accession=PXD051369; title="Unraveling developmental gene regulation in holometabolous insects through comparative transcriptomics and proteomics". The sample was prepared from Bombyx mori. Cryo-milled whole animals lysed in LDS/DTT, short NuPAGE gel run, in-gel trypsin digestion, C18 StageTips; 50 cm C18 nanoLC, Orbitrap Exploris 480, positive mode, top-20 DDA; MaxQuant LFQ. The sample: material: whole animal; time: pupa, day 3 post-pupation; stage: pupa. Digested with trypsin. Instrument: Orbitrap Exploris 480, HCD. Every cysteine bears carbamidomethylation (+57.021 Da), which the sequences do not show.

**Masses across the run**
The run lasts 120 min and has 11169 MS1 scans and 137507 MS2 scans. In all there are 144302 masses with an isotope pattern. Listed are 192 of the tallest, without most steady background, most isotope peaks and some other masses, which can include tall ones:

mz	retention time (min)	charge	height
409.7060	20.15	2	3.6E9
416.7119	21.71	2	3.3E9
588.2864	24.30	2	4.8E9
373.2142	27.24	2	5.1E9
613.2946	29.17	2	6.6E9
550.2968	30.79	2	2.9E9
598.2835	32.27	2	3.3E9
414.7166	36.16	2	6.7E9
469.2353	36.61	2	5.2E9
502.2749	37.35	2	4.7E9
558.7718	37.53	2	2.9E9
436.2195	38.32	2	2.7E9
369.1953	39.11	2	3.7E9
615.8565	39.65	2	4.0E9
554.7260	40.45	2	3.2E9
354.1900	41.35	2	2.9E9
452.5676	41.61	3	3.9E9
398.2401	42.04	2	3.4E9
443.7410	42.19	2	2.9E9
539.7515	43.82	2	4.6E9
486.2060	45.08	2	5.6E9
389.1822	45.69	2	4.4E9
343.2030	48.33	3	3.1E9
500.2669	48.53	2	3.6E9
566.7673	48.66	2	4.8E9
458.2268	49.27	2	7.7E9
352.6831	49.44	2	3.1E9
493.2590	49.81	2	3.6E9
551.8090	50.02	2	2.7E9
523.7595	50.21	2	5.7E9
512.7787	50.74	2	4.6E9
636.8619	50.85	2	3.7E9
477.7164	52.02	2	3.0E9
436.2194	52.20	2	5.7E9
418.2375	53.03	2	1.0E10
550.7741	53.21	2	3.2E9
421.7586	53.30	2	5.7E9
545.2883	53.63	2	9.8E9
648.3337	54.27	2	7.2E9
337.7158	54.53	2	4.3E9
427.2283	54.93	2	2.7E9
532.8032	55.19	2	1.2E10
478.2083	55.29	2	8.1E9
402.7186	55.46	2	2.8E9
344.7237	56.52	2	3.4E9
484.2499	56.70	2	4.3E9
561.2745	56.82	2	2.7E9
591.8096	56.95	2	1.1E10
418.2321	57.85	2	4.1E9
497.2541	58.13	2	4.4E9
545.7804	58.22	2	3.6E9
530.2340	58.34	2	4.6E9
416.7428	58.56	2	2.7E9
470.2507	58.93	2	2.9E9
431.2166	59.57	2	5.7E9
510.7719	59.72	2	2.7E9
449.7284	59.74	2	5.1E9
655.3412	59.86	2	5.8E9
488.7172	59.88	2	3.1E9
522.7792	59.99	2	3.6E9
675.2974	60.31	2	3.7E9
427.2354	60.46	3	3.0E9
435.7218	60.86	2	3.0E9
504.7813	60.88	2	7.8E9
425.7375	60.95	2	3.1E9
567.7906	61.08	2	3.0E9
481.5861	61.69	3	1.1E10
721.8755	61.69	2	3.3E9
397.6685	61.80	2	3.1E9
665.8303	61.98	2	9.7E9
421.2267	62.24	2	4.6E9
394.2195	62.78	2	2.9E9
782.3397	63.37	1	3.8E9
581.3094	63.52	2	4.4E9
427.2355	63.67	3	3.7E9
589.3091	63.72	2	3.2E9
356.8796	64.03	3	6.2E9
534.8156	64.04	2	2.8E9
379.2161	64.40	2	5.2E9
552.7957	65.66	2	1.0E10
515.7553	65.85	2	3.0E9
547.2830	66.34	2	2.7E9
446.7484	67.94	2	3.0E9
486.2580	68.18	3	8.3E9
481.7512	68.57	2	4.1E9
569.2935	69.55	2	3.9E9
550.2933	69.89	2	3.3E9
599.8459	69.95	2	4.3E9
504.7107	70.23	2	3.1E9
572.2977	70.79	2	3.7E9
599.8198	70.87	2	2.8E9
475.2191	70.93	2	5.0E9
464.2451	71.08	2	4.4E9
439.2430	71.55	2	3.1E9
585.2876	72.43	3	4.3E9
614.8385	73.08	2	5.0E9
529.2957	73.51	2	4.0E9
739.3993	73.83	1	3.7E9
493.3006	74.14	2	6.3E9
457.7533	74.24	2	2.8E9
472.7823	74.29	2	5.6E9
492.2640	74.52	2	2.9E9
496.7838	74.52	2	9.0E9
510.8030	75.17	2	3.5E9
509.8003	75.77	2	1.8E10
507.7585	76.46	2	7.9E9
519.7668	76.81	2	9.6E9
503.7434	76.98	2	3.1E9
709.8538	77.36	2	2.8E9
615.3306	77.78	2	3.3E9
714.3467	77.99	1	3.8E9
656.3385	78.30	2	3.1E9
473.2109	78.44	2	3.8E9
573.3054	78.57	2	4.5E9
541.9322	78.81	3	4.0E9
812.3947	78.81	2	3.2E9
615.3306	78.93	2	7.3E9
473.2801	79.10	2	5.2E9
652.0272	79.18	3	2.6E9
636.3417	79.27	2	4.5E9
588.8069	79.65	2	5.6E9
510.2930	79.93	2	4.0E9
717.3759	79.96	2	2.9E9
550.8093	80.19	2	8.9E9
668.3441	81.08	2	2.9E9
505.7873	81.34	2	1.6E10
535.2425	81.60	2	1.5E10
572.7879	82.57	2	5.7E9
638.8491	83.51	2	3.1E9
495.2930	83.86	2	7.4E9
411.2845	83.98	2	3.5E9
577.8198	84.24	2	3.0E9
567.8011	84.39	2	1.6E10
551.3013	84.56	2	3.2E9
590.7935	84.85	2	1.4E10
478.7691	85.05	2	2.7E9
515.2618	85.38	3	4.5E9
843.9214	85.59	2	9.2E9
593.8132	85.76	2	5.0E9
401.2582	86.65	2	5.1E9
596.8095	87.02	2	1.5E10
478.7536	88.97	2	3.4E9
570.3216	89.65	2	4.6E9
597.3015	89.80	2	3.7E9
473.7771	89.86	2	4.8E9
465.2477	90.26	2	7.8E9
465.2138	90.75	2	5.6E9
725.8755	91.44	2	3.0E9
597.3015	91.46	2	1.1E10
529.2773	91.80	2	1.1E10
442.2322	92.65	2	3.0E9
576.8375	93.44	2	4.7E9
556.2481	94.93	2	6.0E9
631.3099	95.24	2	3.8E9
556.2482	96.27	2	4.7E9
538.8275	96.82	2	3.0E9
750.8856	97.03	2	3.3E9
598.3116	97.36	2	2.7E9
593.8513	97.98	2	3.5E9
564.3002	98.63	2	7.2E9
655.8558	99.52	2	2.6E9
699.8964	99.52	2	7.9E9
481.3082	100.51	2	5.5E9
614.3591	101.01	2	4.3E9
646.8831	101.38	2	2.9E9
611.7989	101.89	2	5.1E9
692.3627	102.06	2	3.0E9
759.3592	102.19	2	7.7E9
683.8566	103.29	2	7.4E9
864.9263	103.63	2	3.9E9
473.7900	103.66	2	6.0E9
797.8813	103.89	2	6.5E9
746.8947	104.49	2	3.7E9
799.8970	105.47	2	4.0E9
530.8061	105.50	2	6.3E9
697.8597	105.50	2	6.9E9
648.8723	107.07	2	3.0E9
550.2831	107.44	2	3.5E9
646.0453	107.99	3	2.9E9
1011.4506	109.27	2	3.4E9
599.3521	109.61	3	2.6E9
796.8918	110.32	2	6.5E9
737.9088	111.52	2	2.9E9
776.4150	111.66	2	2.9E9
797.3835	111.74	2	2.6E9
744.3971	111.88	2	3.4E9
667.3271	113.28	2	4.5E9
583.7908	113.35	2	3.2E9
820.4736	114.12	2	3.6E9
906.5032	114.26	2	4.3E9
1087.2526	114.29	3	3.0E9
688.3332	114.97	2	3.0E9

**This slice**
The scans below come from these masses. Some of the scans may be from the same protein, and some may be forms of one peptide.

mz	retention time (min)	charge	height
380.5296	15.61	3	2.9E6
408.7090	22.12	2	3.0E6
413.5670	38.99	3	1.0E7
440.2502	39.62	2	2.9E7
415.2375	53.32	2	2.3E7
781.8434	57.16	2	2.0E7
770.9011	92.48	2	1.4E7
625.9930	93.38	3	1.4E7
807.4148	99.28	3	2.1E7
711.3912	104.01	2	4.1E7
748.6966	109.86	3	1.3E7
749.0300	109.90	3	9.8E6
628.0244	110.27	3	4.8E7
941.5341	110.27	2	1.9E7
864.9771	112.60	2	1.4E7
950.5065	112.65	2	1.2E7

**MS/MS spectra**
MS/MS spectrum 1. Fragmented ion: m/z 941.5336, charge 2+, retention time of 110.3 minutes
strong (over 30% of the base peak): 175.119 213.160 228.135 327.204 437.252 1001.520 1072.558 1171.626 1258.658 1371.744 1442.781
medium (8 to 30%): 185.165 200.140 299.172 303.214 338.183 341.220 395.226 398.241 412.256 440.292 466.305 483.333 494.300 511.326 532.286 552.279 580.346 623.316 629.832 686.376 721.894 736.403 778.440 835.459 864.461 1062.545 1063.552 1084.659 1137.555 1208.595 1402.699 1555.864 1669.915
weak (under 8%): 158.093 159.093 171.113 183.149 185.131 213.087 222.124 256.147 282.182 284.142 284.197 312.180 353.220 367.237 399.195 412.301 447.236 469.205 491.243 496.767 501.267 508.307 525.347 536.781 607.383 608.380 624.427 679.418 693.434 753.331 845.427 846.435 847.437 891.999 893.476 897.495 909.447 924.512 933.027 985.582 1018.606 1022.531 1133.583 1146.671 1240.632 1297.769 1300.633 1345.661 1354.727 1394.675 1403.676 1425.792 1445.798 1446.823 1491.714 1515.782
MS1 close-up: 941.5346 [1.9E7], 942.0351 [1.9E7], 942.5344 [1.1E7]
Peak labels: 175.119 [y1], 338.183 [y2], 437.252 [y3], 552.279 [y4], 623.316 [y5], 736.403 [y6], 864.461 [y7], 1001.520 [y8], 501.267 [y8 2+], 1072.558 [y9], 536.781 [y9 2+], 1171.626 [y10], 1258.658 [y11], 629.832 [y11 2+], 1371.744 [y12], 686.376 [y12 2+], 1442.781 [y13], 721.894 [y13 2+], 1555.864 [y14], 778.440 [y14 2+], 1669.915 [y15], 835.459 [y15 2+], 891.999 [y16 2+], 213.160 [b2], 327.204 [b3], 440.292 [b4], 511.326 [b5], 1018.606 [b10], 1146.671 [b11], 158.093 [y1-NH3], 847.437 [y7-NH3], 1354.727 [y12-NH3], 494.300 [b5-NH3], 607.383 [b6-NH3], 693.434 [b7-H2O], 185.165 [a2], 483.333 [a5], 933.027 [precursor-NH3 2+], 171.113 [internal VA], 200.140 [internal LN-CO], 228.135 [internal LN], 299.172 [internal NLA], 341.220 [internal LNL], 412.256 [internal LNLA]
Sequences that fit:
#1 VLNLALSVAHQLADVYR (confidence 99%)
Source protein: Protein transport protein Sec24C (A0A8R2M7U5)
Likely co-fragmented peptide: EFDPWADITNNLYER (2+), giving 909.447 [y7], 1022.531 [y8], 1137.555 [y9], 1208.595 [y10], 1394.675 [y11]

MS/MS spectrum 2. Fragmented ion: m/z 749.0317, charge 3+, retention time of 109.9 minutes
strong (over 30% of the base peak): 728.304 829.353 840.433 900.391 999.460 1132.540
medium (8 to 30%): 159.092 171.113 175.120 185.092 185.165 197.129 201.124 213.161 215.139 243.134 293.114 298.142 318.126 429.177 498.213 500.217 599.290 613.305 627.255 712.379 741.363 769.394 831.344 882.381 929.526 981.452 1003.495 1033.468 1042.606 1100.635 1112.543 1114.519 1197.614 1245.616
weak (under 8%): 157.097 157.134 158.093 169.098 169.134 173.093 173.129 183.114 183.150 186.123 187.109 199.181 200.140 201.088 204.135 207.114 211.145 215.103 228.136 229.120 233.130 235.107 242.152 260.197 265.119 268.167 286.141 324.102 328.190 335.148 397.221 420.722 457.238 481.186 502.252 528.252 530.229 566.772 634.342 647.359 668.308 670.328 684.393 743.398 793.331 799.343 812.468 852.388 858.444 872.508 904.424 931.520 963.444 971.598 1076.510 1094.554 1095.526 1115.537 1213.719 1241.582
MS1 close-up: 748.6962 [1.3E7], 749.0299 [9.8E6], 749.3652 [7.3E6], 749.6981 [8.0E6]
Peak labels: 175.120 [y1], 335.148 [y2], 498.213 [y3], 627.255 [y4], 728.304 [y5], 829.353 [y6], 900.391 [y7], 999.460 [y8], 1112.543 [y9], 1241.582 [y10], 197.129 [b2], 268.167 [b3], 528.252 [b5], 599.290 [b6], 712.379 [b7], 769.394 [b8], 840.433 [b9], 1003.495 [b10], 1132.540 [b11], 1245.616 [b12], 158.093 [y1-NH3], 318.126 [y2-NH3], 481.186 [y3-NH3], 882.381 [y7-H2O], 981.452 [y8-H2O], 1095.526 [y9-NH3], 1114.519 [b11-H2O], 169.134 [a2], 169.098 [internal PA], 171.113 [internal LG], 173.093 [internal AT], 185.165 [internal IV-CO], 201.088 [internal AE], 207.114 [internal AY-CO], 213.161 [internal IV], 215.139 [internal EI-CO], 235.107 [internal AY], 242.152 [internal ALG], 243.134 [internal EI], 265.119 [internal YE-CO], 293.114 [internal YE], 298.142 [internal PAE], 324.102 [internal YC], 500.217 [internal PAEMA], 613.305 [internal PAEMAL]
Sequences that fit:
#1 VPAEMALGAYEIVATTEYCR isolated at M+1 (confidence 98%)
Source protein: Protein transport protein Sec24C (A0A8R2M7U5)

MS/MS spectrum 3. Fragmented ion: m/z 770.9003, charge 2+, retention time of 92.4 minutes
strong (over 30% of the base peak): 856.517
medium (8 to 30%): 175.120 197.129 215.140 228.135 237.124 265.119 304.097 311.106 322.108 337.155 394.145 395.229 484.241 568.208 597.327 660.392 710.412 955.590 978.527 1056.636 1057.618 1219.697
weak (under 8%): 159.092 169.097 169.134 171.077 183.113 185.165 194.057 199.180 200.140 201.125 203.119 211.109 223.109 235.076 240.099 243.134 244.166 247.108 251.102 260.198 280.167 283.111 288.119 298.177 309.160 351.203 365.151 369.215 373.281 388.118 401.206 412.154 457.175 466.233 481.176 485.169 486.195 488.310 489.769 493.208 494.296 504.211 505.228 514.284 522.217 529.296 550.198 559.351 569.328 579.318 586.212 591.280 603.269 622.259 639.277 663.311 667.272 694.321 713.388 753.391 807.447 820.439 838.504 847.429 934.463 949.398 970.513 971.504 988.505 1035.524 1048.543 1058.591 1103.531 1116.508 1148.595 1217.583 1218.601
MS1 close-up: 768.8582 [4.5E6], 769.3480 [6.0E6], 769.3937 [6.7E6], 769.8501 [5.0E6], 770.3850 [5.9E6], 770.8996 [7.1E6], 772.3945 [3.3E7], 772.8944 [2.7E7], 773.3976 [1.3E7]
Peak labels: 260.198 [y2], 373.281 [y3], 488.310 [y4], 559.351 [y5], 660.392 [y6], 856.517 [y8], 955.590 [y9], 1056.636 [y10], 1219.697 [y11], 322.108 [b3], 485.169 [b4], 586.212 [b5], 838.504 [y8-H2O], 304.097 [b3-H2O], 568.208 [b5-H2O], 667.272 [b6-H2O], 457.175 [a4], 280.167 [internal TVP-H2O], 288.119 [internal TAD], 298.177 [internal TVP], 369.215 [internal PVTA], 394.145 [internal M[Oxidation]YT-H2O], 401.206 [internal TADL], 412.154 [internal M[Oxidation]YT], 484.241 [internal PVTAD], 597.327 [internal PVTADL]
Sequences that fit:
#1 SSM[Oxidation]YTVPVTADLLK (confidence 99%)
Source protein: Protein transport protein Sec24C (A0A8R2M7U5)

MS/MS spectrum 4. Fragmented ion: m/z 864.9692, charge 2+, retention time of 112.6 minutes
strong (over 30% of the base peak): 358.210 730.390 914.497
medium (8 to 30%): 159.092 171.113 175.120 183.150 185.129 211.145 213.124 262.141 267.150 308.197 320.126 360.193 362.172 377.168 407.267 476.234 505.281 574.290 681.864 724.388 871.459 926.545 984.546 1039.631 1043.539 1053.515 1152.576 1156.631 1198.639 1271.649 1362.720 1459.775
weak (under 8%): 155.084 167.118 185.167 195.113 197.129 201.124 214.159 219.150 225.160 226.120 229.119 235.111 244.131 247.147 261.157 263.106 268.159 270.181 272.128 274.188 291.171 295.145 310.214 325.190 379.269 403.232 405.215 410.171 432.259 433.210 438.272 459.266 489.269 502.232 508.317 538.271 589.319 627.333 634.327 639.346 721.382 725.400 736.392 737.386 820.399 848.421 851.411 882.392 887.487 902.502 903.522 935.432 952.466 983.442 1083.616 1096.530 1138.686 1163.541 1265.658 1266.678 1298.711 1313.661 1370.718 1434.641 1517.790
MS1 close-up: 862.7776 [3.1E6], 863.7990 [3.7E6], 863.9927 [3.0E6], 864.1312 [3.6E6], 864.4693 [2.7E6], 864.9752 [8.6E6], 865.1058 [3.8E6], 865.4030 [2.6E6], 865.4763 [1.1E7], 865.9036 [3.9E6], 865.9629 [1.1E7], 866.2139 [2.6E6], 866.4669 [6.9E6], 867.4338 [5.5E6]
Peak labels: 262.141 [y2], 377.168 [y3], 476.234 [y4], 589.319 [y5], 736.392 [y6], 851.411 [y7], 952.466 [y8], 1053.515 [y9], 1152.576 [y10], 1265.658 [y11], 1362.720 [y12], 681.864 [y12 2+], 1459.775 [y13], 730.390 [y13 2+], 171.113 [b2], 270.181 [b3], 244.131 [y2-H2O], 935.432 [y8-NH3], 721.382 [y13-H2O 2+], 308.197 [internal PPL], 310.214 [internal LVP], 407.267 [internal LVPP], 508.317 [internal PPLVT], 627.333 [internal PLVTTD]
Sequences that fit:
#1 GLVPPLVTTDFIVDDK (confidence 90%)
Source protein: Protein transport protein Sec24C (A0A8R2M7U5)
Likely co-fragmented peptide: FFDGVDIDWEFPGGK (2+), giving 261.157 [y3], 295.145 [b2], 358.210 [y4], 410.171 [b3], 505.281 [y5], 820.399 [y7], 1163.541 [y10]

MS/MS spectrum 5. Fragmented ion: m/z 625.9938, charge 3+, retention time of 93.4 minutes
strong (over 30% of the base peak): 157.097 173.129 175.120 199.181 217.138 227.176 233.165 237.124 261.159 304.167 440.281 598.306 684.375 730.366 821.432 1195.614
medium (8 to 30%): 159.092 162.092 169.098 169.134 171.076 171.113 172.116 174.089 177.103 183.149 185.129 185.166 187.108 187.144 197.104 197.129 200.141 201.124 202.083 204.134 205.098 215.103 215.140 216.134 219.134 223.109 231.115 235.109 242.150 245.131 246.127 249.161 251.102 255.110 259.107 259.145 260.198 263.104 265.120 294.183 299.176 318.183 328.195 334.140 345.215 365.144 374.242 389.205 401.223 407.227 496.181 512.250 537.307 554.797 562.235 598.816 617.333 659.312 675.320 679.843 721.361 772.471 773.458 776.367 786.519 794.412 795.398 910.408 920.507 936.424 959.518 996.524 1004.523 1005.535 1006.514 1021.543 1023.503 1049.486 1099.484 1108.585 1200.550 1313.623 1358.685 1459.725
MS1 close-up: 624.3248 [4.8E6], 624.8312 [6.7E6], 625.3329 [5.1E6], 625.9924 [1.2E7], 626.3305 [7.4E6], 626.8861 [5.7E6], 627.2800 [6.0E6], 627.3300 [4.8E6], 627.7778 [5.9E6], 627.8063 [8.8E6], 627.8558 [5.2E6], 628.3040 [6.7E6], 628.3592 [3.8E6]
Peak labels: 260.198 [y2], 374.242 [y3], 537.307 [y4], 684.375 [y5], 821.432 [y6], 920.507 [y7], 1021.543 [y8], 1108.585 [y9], 554.797 [y9 2+], 1195.614 [y10], 598.306 [y10 2+], 1358.685 [y11], 679.843 [y11 2+], 1459.725 [y12], 730.366 [y12 2+], 157.097 [b2], 304.167 [b3], 1004.523 [y8-NH3], 721.361 [y12-H2O 2+], 318.183 [internal GFI]
Sequences that fit:
#1 VGFITYSSTVHFYNIK (confidence 99%)
Source protein: Protein transport protein Sec24C (A0A8R2M7U5)

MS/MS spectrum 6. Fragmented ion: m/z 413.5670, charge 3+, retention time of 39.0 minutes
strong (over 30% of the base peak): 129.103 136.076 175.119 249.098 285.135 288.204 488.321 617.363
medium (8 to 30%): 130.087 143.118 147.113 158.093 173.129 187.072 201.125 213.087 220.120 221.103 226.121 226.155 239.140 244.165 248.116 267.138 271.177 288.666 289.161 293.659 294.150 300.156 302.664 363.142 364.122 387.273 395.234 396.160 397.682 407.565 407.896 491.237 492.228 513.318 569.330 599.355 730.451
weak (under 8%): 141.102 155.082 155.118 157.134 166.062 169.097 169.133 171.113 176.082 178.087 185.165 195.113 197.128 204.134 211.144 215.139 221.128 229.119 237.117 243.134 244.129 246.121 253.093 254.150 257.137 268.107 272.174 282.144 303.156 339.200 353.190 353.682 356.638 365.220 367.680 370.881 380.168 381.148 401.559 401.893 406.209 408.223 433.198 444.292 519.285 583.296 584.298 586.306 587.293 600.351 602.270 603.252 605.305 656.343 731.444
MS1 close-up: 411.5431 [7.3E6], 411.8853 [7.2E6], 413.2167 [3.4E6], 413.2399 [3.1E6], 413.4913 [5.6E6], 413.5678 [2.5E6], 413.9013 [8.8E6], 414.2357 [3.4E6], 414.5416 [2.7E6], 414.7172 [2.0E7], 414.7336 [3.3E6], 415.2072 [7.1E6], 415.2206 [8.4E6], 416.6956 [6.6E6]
Peak labels: 175.119 [y1], 288.204 [y2], 387.273 [y3], 488.321 [y4], 617.363 [y5], 730.451 [y6], 370.881 [y9 3+], 158.093 [y1-NH3], 271.177 [y2-NH3], 599.355 [y5-H2O], 248.116 [b2-H2O], 249.098 [b2-NH3], 363.142 [b3-H2O], 364.122 [b3-NH3], 491.237 [b4-H2O], 246.121 [b4-H2O 2+], 605.305 [b5-NH3], 302.664 [b5-H2O 2+], 303.156 [b5-NH3 2+], 367.680 [b6-NH3 2+], 407.565 [precursor-H2O 3+], 407.896 [precursor-NH3 3+]
Sequences that fit:
#1 QHDKLETVLR (confidence 99%)
Source protein: Protein transport protein Sec24C (A0A8R2M7U5)

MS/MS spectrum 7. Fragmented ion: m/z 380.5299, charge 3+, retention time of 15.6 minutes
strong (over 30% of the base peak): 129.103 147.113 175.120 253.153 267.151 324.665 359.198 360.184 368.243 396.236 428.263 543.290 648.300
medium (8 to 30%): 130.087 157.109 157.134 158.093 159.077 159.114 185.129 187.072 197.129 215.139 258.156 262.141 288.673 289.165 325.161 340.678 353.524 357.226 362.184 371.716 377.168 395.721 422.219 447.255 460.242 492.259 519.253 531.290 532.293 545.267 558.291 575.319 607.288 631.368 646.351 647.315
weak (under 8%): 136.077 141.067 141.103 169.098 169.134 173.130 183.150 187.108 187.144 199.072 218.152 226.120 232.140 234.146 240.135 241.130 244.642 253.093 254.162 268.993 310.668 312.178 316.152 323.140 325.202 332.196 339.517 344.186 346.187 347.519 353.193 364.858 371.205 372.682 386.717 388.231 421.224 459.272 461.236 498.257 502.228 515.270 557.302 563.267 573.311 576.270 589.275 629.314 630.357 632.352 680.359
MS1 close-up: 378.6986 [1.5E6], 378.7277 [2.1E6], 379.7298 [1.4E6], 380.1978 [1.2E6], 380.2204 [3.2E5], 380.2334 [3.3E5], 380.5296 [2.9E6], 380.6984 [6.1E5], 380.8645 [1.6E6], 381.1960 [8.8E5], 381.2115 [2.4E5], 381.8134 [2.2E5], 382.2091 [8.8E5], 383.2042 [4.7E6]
Peak labels: 175.120 [y1], 421.224 [y3], 492.259 [y4], 607.288 [y5], 254.162 [b2], 325.202 [b3], 396.236 [b4], 267.151 [b5 2+], 324.665 [b6 2+], 360.184 [b7 2+], 157.109 [y1-H2O], 158.093 [y1-NH3], 258.156 [y2-CH4SO], 357.226 [y3-CH4SO], 428.263 [y4-CH4SO], 543.290 [y5-CH4SO], 589.275 [y5-H2O], 316.152 [b6-NH3 2+], 368.243 [a4], 359.198 [precursor-CH4SO 3+], 240.135 [internal PAA]
Sequences that fit:
#1 RPAAHDAVM[Oxidation]R (confidence 99%)
Source protein: Protein transport protein Sec24C (A0A8R2M7U5)

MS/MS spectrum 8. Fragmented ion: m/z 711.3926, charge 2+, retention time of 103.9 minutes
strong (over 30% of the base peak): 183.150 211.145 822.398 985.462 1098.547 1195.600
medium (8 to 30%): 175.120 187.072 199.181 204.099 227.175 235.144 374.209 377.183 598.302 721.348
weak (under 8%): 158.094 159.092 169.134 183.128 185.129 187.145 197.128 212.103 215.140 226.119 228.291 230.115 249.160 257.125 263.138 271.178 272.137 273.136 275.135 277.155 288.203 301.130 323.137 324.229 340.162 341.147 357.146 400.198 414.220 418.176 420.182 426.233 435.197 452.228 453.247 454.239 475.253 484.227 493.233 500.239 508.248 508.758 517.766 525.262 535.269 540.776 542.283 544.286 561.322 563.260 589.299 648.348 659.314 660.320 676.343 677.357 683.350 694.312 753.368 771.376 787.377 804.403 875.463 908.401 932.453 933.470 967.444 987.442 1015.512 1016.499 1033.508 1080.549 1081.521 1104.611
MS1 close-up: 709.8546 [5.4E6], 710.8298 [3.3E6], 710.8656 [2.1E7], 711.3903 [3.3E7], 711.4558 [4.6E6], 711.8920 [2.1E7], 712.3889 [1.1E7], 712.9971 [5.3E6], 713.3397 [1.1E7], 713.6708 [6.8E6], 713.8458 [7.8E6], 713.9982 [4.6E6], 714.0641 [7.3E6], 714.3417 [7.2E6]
Peak labels: 175.120 [y1], 288.203 [y2], 561.322 [y4], 721.348 [y5], 822.398 [y6], 985.462 [y7], 493.233 [y7 2+], 1098.547 [y8], 1195.600 [y9], 598.302 [y9 2+], 227.175 [b2], 324.229 [b3], 158.094 [y1-NH3], 271.178 [y2-NH3], 544.286 [y4-NH3], 967.444 [y7-H2O], 484.227 [y7-H2O 2+], 1080.549 [y8-H2O], 1081.521 [y8-NH3], 540.776 [y8-H2O 2+], 589.299 [y9-H2O 2+], 199.181 [a2], 183.150 [internal LP-CO], 211.145 [internal LP], 249.160 [internal LY-CO], 277.155 [internal LY], 374.209 [internal PLY], 475.253 [internal PLYT]
Sequences that fit:
#1 LLPLYTCCLLR (confidence 90%)
Source protein: Protein transport protein Sec24C (A0A8R2M7U5)

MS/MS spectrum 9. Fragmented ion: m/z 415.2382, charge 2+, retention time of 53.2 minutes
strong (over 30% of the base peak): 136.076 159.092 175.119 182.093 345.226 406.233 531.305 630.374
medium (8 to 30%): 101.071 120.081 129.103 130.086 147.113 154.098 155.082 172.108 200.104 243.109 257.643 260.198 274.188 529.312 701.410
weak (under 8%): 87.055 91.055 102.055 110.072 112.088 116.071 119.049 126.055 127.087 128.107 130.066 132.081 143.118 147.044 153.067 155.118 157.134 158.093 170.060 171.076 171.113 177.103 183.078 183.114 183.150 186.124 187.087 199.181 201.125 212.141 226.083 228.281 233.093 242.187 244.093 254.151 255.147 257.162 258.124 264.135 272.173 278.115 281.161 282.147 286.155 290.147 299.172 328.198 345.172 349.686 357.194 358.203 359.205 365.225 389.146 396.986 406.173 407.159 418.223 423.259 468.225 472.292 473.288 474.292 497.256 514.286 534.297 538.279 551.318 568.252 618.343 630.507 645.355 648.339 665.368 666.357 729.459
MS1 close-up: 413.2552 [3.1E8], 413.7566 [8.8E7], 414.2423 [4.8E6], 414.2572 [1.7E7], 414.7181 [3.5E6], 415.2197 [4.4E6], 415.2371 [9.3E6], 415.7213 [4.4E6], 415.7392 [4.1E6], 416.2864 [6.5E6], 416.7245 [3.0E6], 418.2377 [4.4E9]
Peak labels: 175.119 [y1], 274.188 [y2], 345.226 [y3], 531.305 [y4], 630.374 [y5], 701.410 [y6], 200.104 [b2], 299.172 [b3], 158.093 [y1-NH3], 257.162 [y2-NH3], 328.198 [y3-NH3], 257.643 [y4-NH3 2+], 182.093 [b2-H2O], 183.078 [b2-NH3], 281.161 [b3-H2O], 282.147 [b3-NH3], 468.225 [b4-NH3], 538.279 [b5-H2O], 101.071 [a1], 172.108 [a2], 406.233 [precursor-H2O 2+], 143.118 [internal AV-CO], 171.113 [internal AV], 258.124 [internal WA], 286.155 [internal VW], 357.194 [internal AVW], 112.088 [imm. R-NH3], 159.092 [imm. W]
Sequences that fit:
#1 QAVWAVR (confidence 99%)
Source protein: Protein transport protein Sec24C (A0A8R2M7U5)

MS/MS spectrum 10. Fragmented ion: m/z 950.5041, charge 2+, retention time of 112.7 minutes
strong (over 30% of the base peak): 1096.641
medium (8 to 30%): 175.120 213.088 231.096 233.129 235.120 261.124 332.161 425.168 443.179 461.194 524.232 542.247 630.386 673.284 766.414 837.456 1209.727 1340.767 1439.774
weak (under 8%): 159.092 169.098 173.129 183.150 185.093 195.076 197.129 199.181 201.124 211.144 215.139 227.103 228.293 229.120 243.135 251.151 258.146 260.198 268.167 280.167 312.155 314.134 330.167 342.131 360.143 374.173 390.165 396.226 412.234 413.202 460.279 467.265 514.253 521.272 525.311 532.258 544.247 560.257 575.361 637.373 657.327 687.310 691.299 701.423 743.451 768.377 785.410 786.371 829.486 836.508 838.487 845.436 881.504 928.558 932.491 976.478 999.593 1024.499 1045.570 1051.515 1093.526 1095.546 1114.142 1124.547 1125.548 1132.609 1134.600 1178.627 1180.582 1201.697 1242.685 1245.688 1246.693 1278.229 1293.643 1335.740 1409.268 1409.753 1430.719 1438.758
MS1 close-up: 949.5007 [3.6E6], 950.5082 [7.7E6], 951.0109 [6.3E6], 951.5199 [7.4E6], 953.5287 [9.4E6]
Peak labels: 260.198 [y2], 460.279 [y4], 630.386 [y6], 701.423 [y7], 829.486 [y8], 928.558 [y9], 999.593 [y10], 1096.641 [y11], 1209.727 [y12], 1340.767 [y13], 231.096 [b2], 360.143 [b3], 461.194 [b4], 560.257 [b5], 691.299 [b6], 213.088 [b2-H2O], 342.131 [b3-H2O], 443.179 [b4-H2O], 542.247 [b5-H2O], 673.284 [b6-H2O], 786.371 [b7-H2O], 169.098 [internal PA], 173.129 [internal TV-CO], 183.150 [internal LP-CO], 201.124 [internal TV], 211.144 [internal LP], 215.139 [internal LE-CO], 243.135 [internal LE], 268.167 [internal PAV], 312.155 [internal ETV-H2O], 330.167 [internal ETV], 396.226 [internal PAVQ], 467.265 [internal PAVQA]
Sequences that fit:
#1 ETETVMLPAVQAGLEALK (confidence 90%)
Source protein: Protein transport protein Sec24C (A0A8R2M7U5)

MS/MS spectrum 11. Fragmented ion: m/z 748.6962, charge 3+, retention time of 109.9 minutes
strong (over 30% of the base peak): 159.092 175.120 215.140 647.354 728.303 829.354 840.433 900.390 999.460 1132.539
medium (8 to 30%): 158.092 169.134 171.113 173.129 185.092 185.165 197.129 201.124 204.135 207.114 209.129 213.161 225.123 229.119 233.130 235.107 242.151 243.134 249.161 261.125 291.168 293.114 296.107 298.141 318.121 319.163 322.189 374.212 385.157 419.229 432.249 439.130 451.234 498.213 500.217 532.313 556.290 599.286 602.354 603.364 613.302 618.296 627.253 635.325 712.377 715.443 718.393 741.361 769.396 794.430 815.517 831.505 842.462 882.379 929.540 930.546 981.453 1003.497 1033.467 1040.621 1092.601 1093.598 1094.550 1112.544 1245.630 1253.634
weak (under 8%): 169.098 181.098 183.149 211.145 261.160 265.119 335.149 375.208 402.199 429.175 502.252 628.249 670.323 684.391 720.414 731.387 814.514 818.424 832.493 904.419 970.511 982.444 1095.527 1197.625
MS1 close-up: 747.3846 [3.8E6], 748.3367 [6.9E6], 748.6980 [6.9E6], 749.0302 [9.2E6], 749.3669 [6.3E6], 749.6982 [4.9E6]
Peak labels: 175.120 [y1], 335.149 [y2], 498.213 [y3], 627.253 [y4], 728.303 [y5], 829.354 [y6], 900.390 [y7], 999.460 [y8], 1112.544 [y9], 197.129 [b2], 599.286 [b6], 712.377 [b7], 769.396 [b8], 840.433 [b9], 1003.497 [b10], 1132.539 [b11], 1245.630 [b12], 158.092 [y1-NH3], 318.121 [y2-NH3], 882.379 [y7-H2O], 981.453 [y8-H2O], 982.444 [y8-NH3], 1094.550 [y9-H2O], 1095.527 [y9-NH3], 169.134 [a2], 169.098 [internal PA], 171.113 [internal LG], 185.165 [internal IV-CO], 207.114 [internal AY-CO], 213.161 [internal IV], 215.140 [internal EI-CO], 225.123 [internal EI-H2O], 235.107 [internal AY], 242.151 [internal ALG], 243.134 [internal EI], 265.119 [internal YE-CO], 293.114 [internal YE], 298.141 [internal PAE], 500.217 [internal PAEMA], 613.302 [internal PAEMAL]
Sequences that fit:
#1 VPAEMALGAYEIVATTEYCR (confidence 99%)
Source protein: Protein transport protein Sec24C (A0A8R2M7U5)

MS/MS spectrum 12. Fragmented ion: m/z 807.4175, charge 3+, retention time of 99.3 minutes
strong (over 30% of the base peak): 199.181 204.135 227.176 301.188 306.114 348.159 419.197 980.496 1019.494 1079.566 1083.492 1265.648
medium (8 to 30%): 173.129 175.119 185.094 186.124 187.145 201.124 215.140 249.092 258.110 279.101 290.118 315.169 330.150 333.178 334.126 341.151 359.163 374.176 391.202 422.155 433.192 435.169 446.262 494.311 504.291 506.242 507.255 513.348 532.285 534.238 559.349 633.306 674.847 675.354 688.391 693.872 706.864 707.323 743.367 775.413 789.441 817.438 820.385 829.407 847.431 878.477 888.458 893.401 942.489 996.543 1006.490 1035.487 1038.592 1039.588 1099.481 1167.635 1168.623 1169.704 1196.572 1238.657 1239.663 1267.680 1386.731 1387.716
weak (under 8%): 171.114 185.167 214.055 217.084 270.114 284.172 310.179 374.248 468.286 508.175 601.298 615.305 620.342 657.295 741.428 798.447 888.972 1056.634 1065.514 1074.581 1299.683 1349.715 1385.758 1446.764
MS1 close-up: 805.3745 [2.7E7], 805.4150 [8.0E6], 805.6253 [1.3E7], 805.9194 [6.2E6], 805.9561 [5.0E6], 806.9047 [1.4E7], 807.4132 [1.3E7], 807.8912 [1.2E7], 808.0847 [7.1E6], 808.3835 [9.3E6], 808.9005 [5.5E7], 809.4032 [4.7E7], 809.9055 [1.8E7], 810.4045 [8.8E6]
Peak labels: 204.135 [y2], 301.188 [y3], 847.431 [y8], 1299.683 [y12], 1446.764 [y13], 258.110 [b3], 359.163 [b4], 186.124 [y2-H2O], 829.407 [y8-H2O], 942.489 [y9-H2O], 341.151 [b4-H2O]
Sequences that fit:
#1 AADTAGQLFVFHTTLPTYNAPGK (confidence 30%)
Source protein: Protein transport protein Sec24C (A0A8R2M7U5), if the peptide is right
Likely co-fragmented peptide: TGM[Oxidation]LLPTLDMTMM[Oxidation]K (2+), giving 306.114 [b3], 419.197 [b4], 532.285 [b5], 1083.492 [y9], 1196.572 [y10]

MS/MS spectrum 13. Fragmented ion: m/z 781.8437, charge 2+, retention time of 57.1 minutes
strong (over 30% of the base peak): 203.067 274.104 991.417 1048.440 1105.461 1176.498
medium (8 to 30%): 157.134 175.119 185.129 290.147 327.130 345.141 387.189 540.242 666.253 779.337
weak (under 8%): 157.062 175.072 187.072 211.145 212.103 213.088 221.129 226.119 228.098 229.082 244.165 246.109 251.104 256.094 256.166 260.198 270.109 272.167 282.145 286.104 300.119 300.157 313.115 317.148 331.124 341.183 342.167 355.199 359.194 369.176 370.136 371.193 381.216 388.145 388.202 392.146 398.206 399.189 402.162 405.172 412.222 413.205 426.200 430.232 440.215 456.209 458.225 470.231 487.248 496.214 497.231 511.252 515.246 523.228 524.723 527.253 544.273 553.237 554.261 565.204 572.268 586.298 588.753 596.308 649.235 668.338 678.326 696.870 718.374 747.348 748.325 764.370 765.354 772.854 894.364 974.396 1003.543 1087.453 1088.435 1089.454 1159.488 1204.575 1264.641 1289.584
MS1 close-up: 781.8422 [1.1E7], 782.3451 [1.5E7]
Peak labels: 175.119 [y1], 290.147 [y2], 405.172 [y3], 565.204 [y4], 666.253 [y5], 779.337 [y6], 894.364 [y7], 991.417 [y8], 496.214 [y8 2+], 1048.440 [y9], 524.723 [y9 2+], 1105.461 [y10], 553.237 [y10 2+], 1176.498 [y11], 588.753 [y11 2+], 1289.584 [y12], 203.067 [b2], 274.104 [b3], 387.189 [b4], 458.225 [b5], 515.246 [b6], 572.268 [b7], 388.145 [y3-NH3], 974.396 [y8-NH3], 1087.453 [y10-H2O], 1088.435 [y10-NH3], 256.094 [b3-H2O], 369.176 [b4-H2O], 440.215 [b5-H2O], 497.231 [b6-H2O], 554.261 [b7-H2O], 175.072 [a2], 246.109 [a3], 359.194 [a4], 430.232 [a5], 544.273 [a7], 157.134 [internal AL-CO], 185.129 [internal AL], 187.072 [internal DA], 212.103 [internal GGP], 213.088 [internal PD], 256.166 [internal ALA], 270.109 [internal GPD], 300.157 [internal DAL], 327.130 [internal GGPD], 371.193 [internal DALA]
Sequences that fit:
#1 SDALAGGPDITCDDR (confidence 99%)
Source protein: Protein transport protein Sec24C (A0A8R2M7U5)

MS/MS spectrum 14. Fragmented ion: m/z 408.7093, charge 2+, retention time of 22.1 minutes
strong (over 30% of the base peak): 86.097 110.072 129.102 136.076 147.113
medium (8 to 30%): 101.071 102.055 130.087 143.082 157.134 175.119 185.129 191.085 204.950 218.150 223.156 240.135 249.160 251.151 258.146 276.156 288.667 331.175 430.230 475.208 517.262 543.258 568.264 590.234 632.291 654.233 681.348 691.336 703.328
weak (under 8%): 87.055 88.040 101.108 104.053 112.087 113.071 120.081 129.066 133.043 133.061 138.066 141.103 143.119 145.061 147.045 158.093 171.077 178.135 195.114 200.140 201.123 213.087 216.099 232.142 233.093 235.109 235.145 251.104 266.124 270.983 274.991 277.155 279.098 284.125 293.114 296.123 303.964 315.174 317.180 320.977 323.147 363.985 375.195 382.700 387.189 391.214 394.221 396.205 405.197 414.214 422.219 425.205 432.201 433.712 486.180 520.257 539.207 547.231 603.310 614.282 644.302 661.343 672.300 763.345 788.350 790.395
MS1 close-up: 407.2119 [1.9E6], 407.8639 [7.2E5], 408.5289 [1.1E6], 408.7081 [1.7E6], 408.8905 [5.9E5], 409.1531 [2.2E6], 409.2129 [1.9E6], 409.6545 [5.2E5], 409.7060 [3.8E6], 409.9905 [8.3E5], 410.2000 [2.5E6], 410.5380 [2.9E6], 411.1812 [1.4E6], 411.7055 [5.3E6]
Peak labels: 147.113 [y1], 218.150 [y2], 430.230 [y4], 517.262 [y5], 632.291 [y6], 703.328 [y7], 185.129 [b2], 387.189 [b4], 129.102 [y1-H2O], 130.087 [y1-NH3], 200.140 [y2-H2O], 201.123 [y2-NH3], 614.282 [y6-H2O], 157.134 [a2], 284.125 [internal PDA], 86.097 [imm. L/I], 88.040 [imm. D], 101.108 [imm. K]
Sequences that fit:
#1 LADSPDAK (confidence 99%)
Source protein: Protein transport protein Sec24C (A0A8R2M7U5)

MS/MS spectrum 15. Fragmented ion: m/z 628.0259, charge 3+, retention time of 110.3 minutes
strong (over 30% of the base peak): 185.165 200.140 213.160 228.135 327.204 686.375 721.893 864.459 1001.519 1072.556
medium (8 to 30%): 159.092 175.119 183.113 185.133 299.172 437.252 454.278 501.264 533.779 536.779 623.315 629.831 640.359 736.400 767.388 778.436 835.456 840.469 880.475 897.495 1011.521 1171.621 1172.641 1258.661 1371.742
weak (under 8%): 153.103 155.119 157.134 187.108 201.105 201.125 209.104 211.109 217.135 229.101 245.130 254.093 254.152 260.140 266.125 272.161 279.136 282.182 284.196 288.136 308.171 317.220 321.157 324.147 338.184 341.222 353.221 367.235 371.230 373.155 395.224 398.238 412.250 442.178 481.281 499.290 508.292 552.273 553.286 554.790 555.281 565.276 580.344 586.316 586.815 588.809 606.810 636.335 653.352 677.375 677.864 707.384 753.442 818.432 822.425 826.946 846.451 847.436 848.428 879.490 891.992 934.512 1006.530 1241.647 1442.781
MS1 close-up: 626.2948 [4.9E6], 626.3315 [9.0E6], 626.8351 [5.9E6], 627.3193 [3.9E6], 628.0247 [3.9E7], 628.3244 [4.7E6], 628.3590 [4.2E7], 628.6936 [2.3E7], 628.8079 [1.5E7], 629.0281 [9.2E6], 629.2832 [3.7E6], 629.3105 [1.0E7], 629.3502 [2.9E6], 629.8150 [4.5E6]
The same neutral mass as scan 1, in a different charge state and at about the same time. Shared peaks include scan 1's y11 2+, y12, y12 2+, y13, y13 2+, y14 2+, y15 2+ and y16 2+.
Peak labels: 175.119 [y1], 338.184 [y2], 437.252 [y3], 552.273 [y4], 623.315 [y5], 736.400 [y6], 864.459 [y7], 1001.519 [y8], 501.264 [y8 2+], 1072.556 [y9], 536.779 [y9 2+], 1171.621 [y10], 586.316 [y10 2+], 1258.661 [y11], 629.831 [y11 2+], 1371.742 [y12], 686.375 [y12 2+], 1442.781 [y13], 721.893 [y13 2+], 778.436 [y14 2+], 835.456 [y15 2+], 891.992 [y16 2+], 213.160 [b2], 327.204 [b3], 321.157 [y2-NH3], 846.451 [y7-H2O], 847.436 [y7-NH3], 677.375 [y12-H2O 2+], 677.864 [y12-NH3 2+], 826.946 [y15-NH3 2+], 185.165 [a2], 183.113 [internal LS-H2O], 187.108 [internal SV], 200.140 [internal LN-CO], 201.125 [internal LS], 209.104 [internal AH], 228.135 [internal LN], 254.152 [internal ALS-H2O], 266.125 [internal HQ], 272.161 [internal ALS], 299.172 [internal NLA], 308.171 [internal VAH], 341.222 [internal LNL], 371.230 [internal ALSV], 586.815 [y10 2+ isotope]
Sequences that fit:
#1 VLNLALSVAHQLADVYR (confidence 99%)
Source protein: Protein transport protein Sec24C (A0A8R2M7U5)

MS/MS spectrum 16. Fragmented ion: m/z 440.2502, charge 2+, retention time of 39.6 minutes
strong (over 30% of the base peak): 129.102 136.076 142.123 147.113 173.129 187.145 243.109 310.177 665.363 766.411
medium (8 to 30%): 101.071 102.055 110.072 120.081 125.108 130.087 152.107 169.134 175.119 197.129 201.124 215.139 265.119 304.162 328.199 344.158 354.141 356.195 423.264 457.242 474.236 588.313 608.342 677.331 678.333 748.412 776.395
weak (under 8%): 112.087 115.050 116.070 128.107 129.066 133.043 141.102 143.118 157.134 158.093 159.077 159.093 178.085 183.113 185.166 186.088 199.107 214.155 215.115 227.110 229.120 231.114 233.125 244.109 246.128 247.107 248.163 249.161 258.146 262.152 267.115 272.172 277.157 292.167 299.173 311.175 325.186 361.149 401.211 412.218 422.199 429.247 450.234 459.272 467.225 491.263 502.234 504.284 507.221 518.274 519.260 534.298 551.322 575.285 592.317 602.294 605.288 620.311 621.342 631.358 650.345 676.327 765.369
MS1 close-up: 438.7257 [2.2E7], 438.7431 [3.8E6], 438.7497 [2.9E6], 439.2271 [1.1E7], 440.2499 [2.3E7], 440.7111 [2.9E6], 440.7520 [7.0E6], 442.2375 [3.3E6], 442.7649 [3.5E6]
Peak labels: 147.113 [y1], 310.177 [y2], 423.264 [y3], 551.322 [y4], 608.342 [y5], 665.363 [y6], 766.411 [y7], 215.139 [b2], 457.242 [b5], 129.102 [y1-H2O], 130.087 [y1-NH3], 292.167 [y2-H2O], 534.298 [y4-NH3], 197.129 [b2-H2O], 311.175 [b4-H2O], 187.145 [a2], 429.247 [a5], 115.050 [internal GG], 158.093 [internal GQ-CO], 159.077 [internal TG], 186.088 [internal GQ], 243.109 [internal GGQ], 249.161 [internal LY-CO], 277.157 [internal LY], 299.173 [internal GQL], 344.158 [internal TGGQ], 356.195 [internal GGQL], 101.071 [imm. Q], 136.076 [imm. Y]
Sequences that fit:
#1 LTGGQLYK (confidence 99%)
Source protein: Protein transport protein Sec24C (A0A8R2M7U5)

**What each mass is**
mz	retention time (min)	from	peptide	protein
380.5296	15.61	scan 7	RPAAHDAVM[Oxidation]R	Protein transport protein Sec24C (A0A8R2M7U5)
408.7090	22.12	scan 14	LADSPDAK	Protein transport protein Sec24C (A0A8R2M7U5)
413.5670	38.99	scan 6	QHDKLETVLR	Protein transport protein Sec24C (A0A8R2M7U5)
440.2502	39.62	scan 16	LTGGQLYK	Protein transport protein Sec24C (A0A8R2M7U5)
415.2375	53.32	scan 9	QAVWAVR	Protein transport protein Sec24C (A0A8R2M7U5)
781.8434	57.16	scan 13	SDALAGGPDITCDDR	Protein transport protein Sec24C (A0A8R2M7U5)
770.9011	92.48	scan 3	SSM[Oxidation]YTVPVTADLLK	Protein transport protein Sec24C (A0A8R2M7U5)
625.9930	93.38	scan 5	VGFITYSSTVHFYNIK	Protein transport protein Sec24C (A0A8R2M7U5)
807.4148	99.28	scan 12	AADTAGQLFVFHTTLPTYNAPGK (only a guess)	Protein transport protein Sec24C (A0A8R2M7U5), if the peptide is right
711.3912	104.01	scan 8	LLPLYTCCLLR	Protein transport protein Sec24C (A0A8R2M7U5)
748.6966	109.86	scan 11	VPAEMALGAYEIVATTEYCR	Protein transport protein Sec24C (A0A8R2M7U5)
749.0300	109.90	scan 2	VPAEMALGAYEIVATTEYCR isolated at M+1	Protein transport protein Sec24C (A0A8R2M7U5)
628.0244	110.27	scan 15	VLNLALSVAHQLADVYR	Protein transport protein Sec24C (A0A8R2M7U5)
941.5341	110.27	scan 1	VLNLALSVAHQLADVYR	Protein transport protein Sec24C (A0A8R2M7U5)
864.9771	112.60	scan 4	GLVPPLVTTDFIVDDK	Protein transport protein Sec24C (A0A8R2M7U5)
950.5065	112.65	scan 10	ETETVMLPAVQAGLEALK	Protein transport protein Sec24C (A0A8R2M7U5)

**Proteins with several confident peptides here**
- Scans 1, 2, 3, 4, 5, 6, 7, 8, 9, 10, 11, 13, 14, 15 and 16: 13 peptides of Protein transport protein Sec24C (A0A8R2M7U5). These scans cover residues 515-530, 540-553, 643-662, 714-729, 781-798, 882-889, 912-921, 991-1007, 1021-1027, 1070-1095, 1124-1131 and 1221-1230 of its 1260 residues. Scan 12 may belong here too.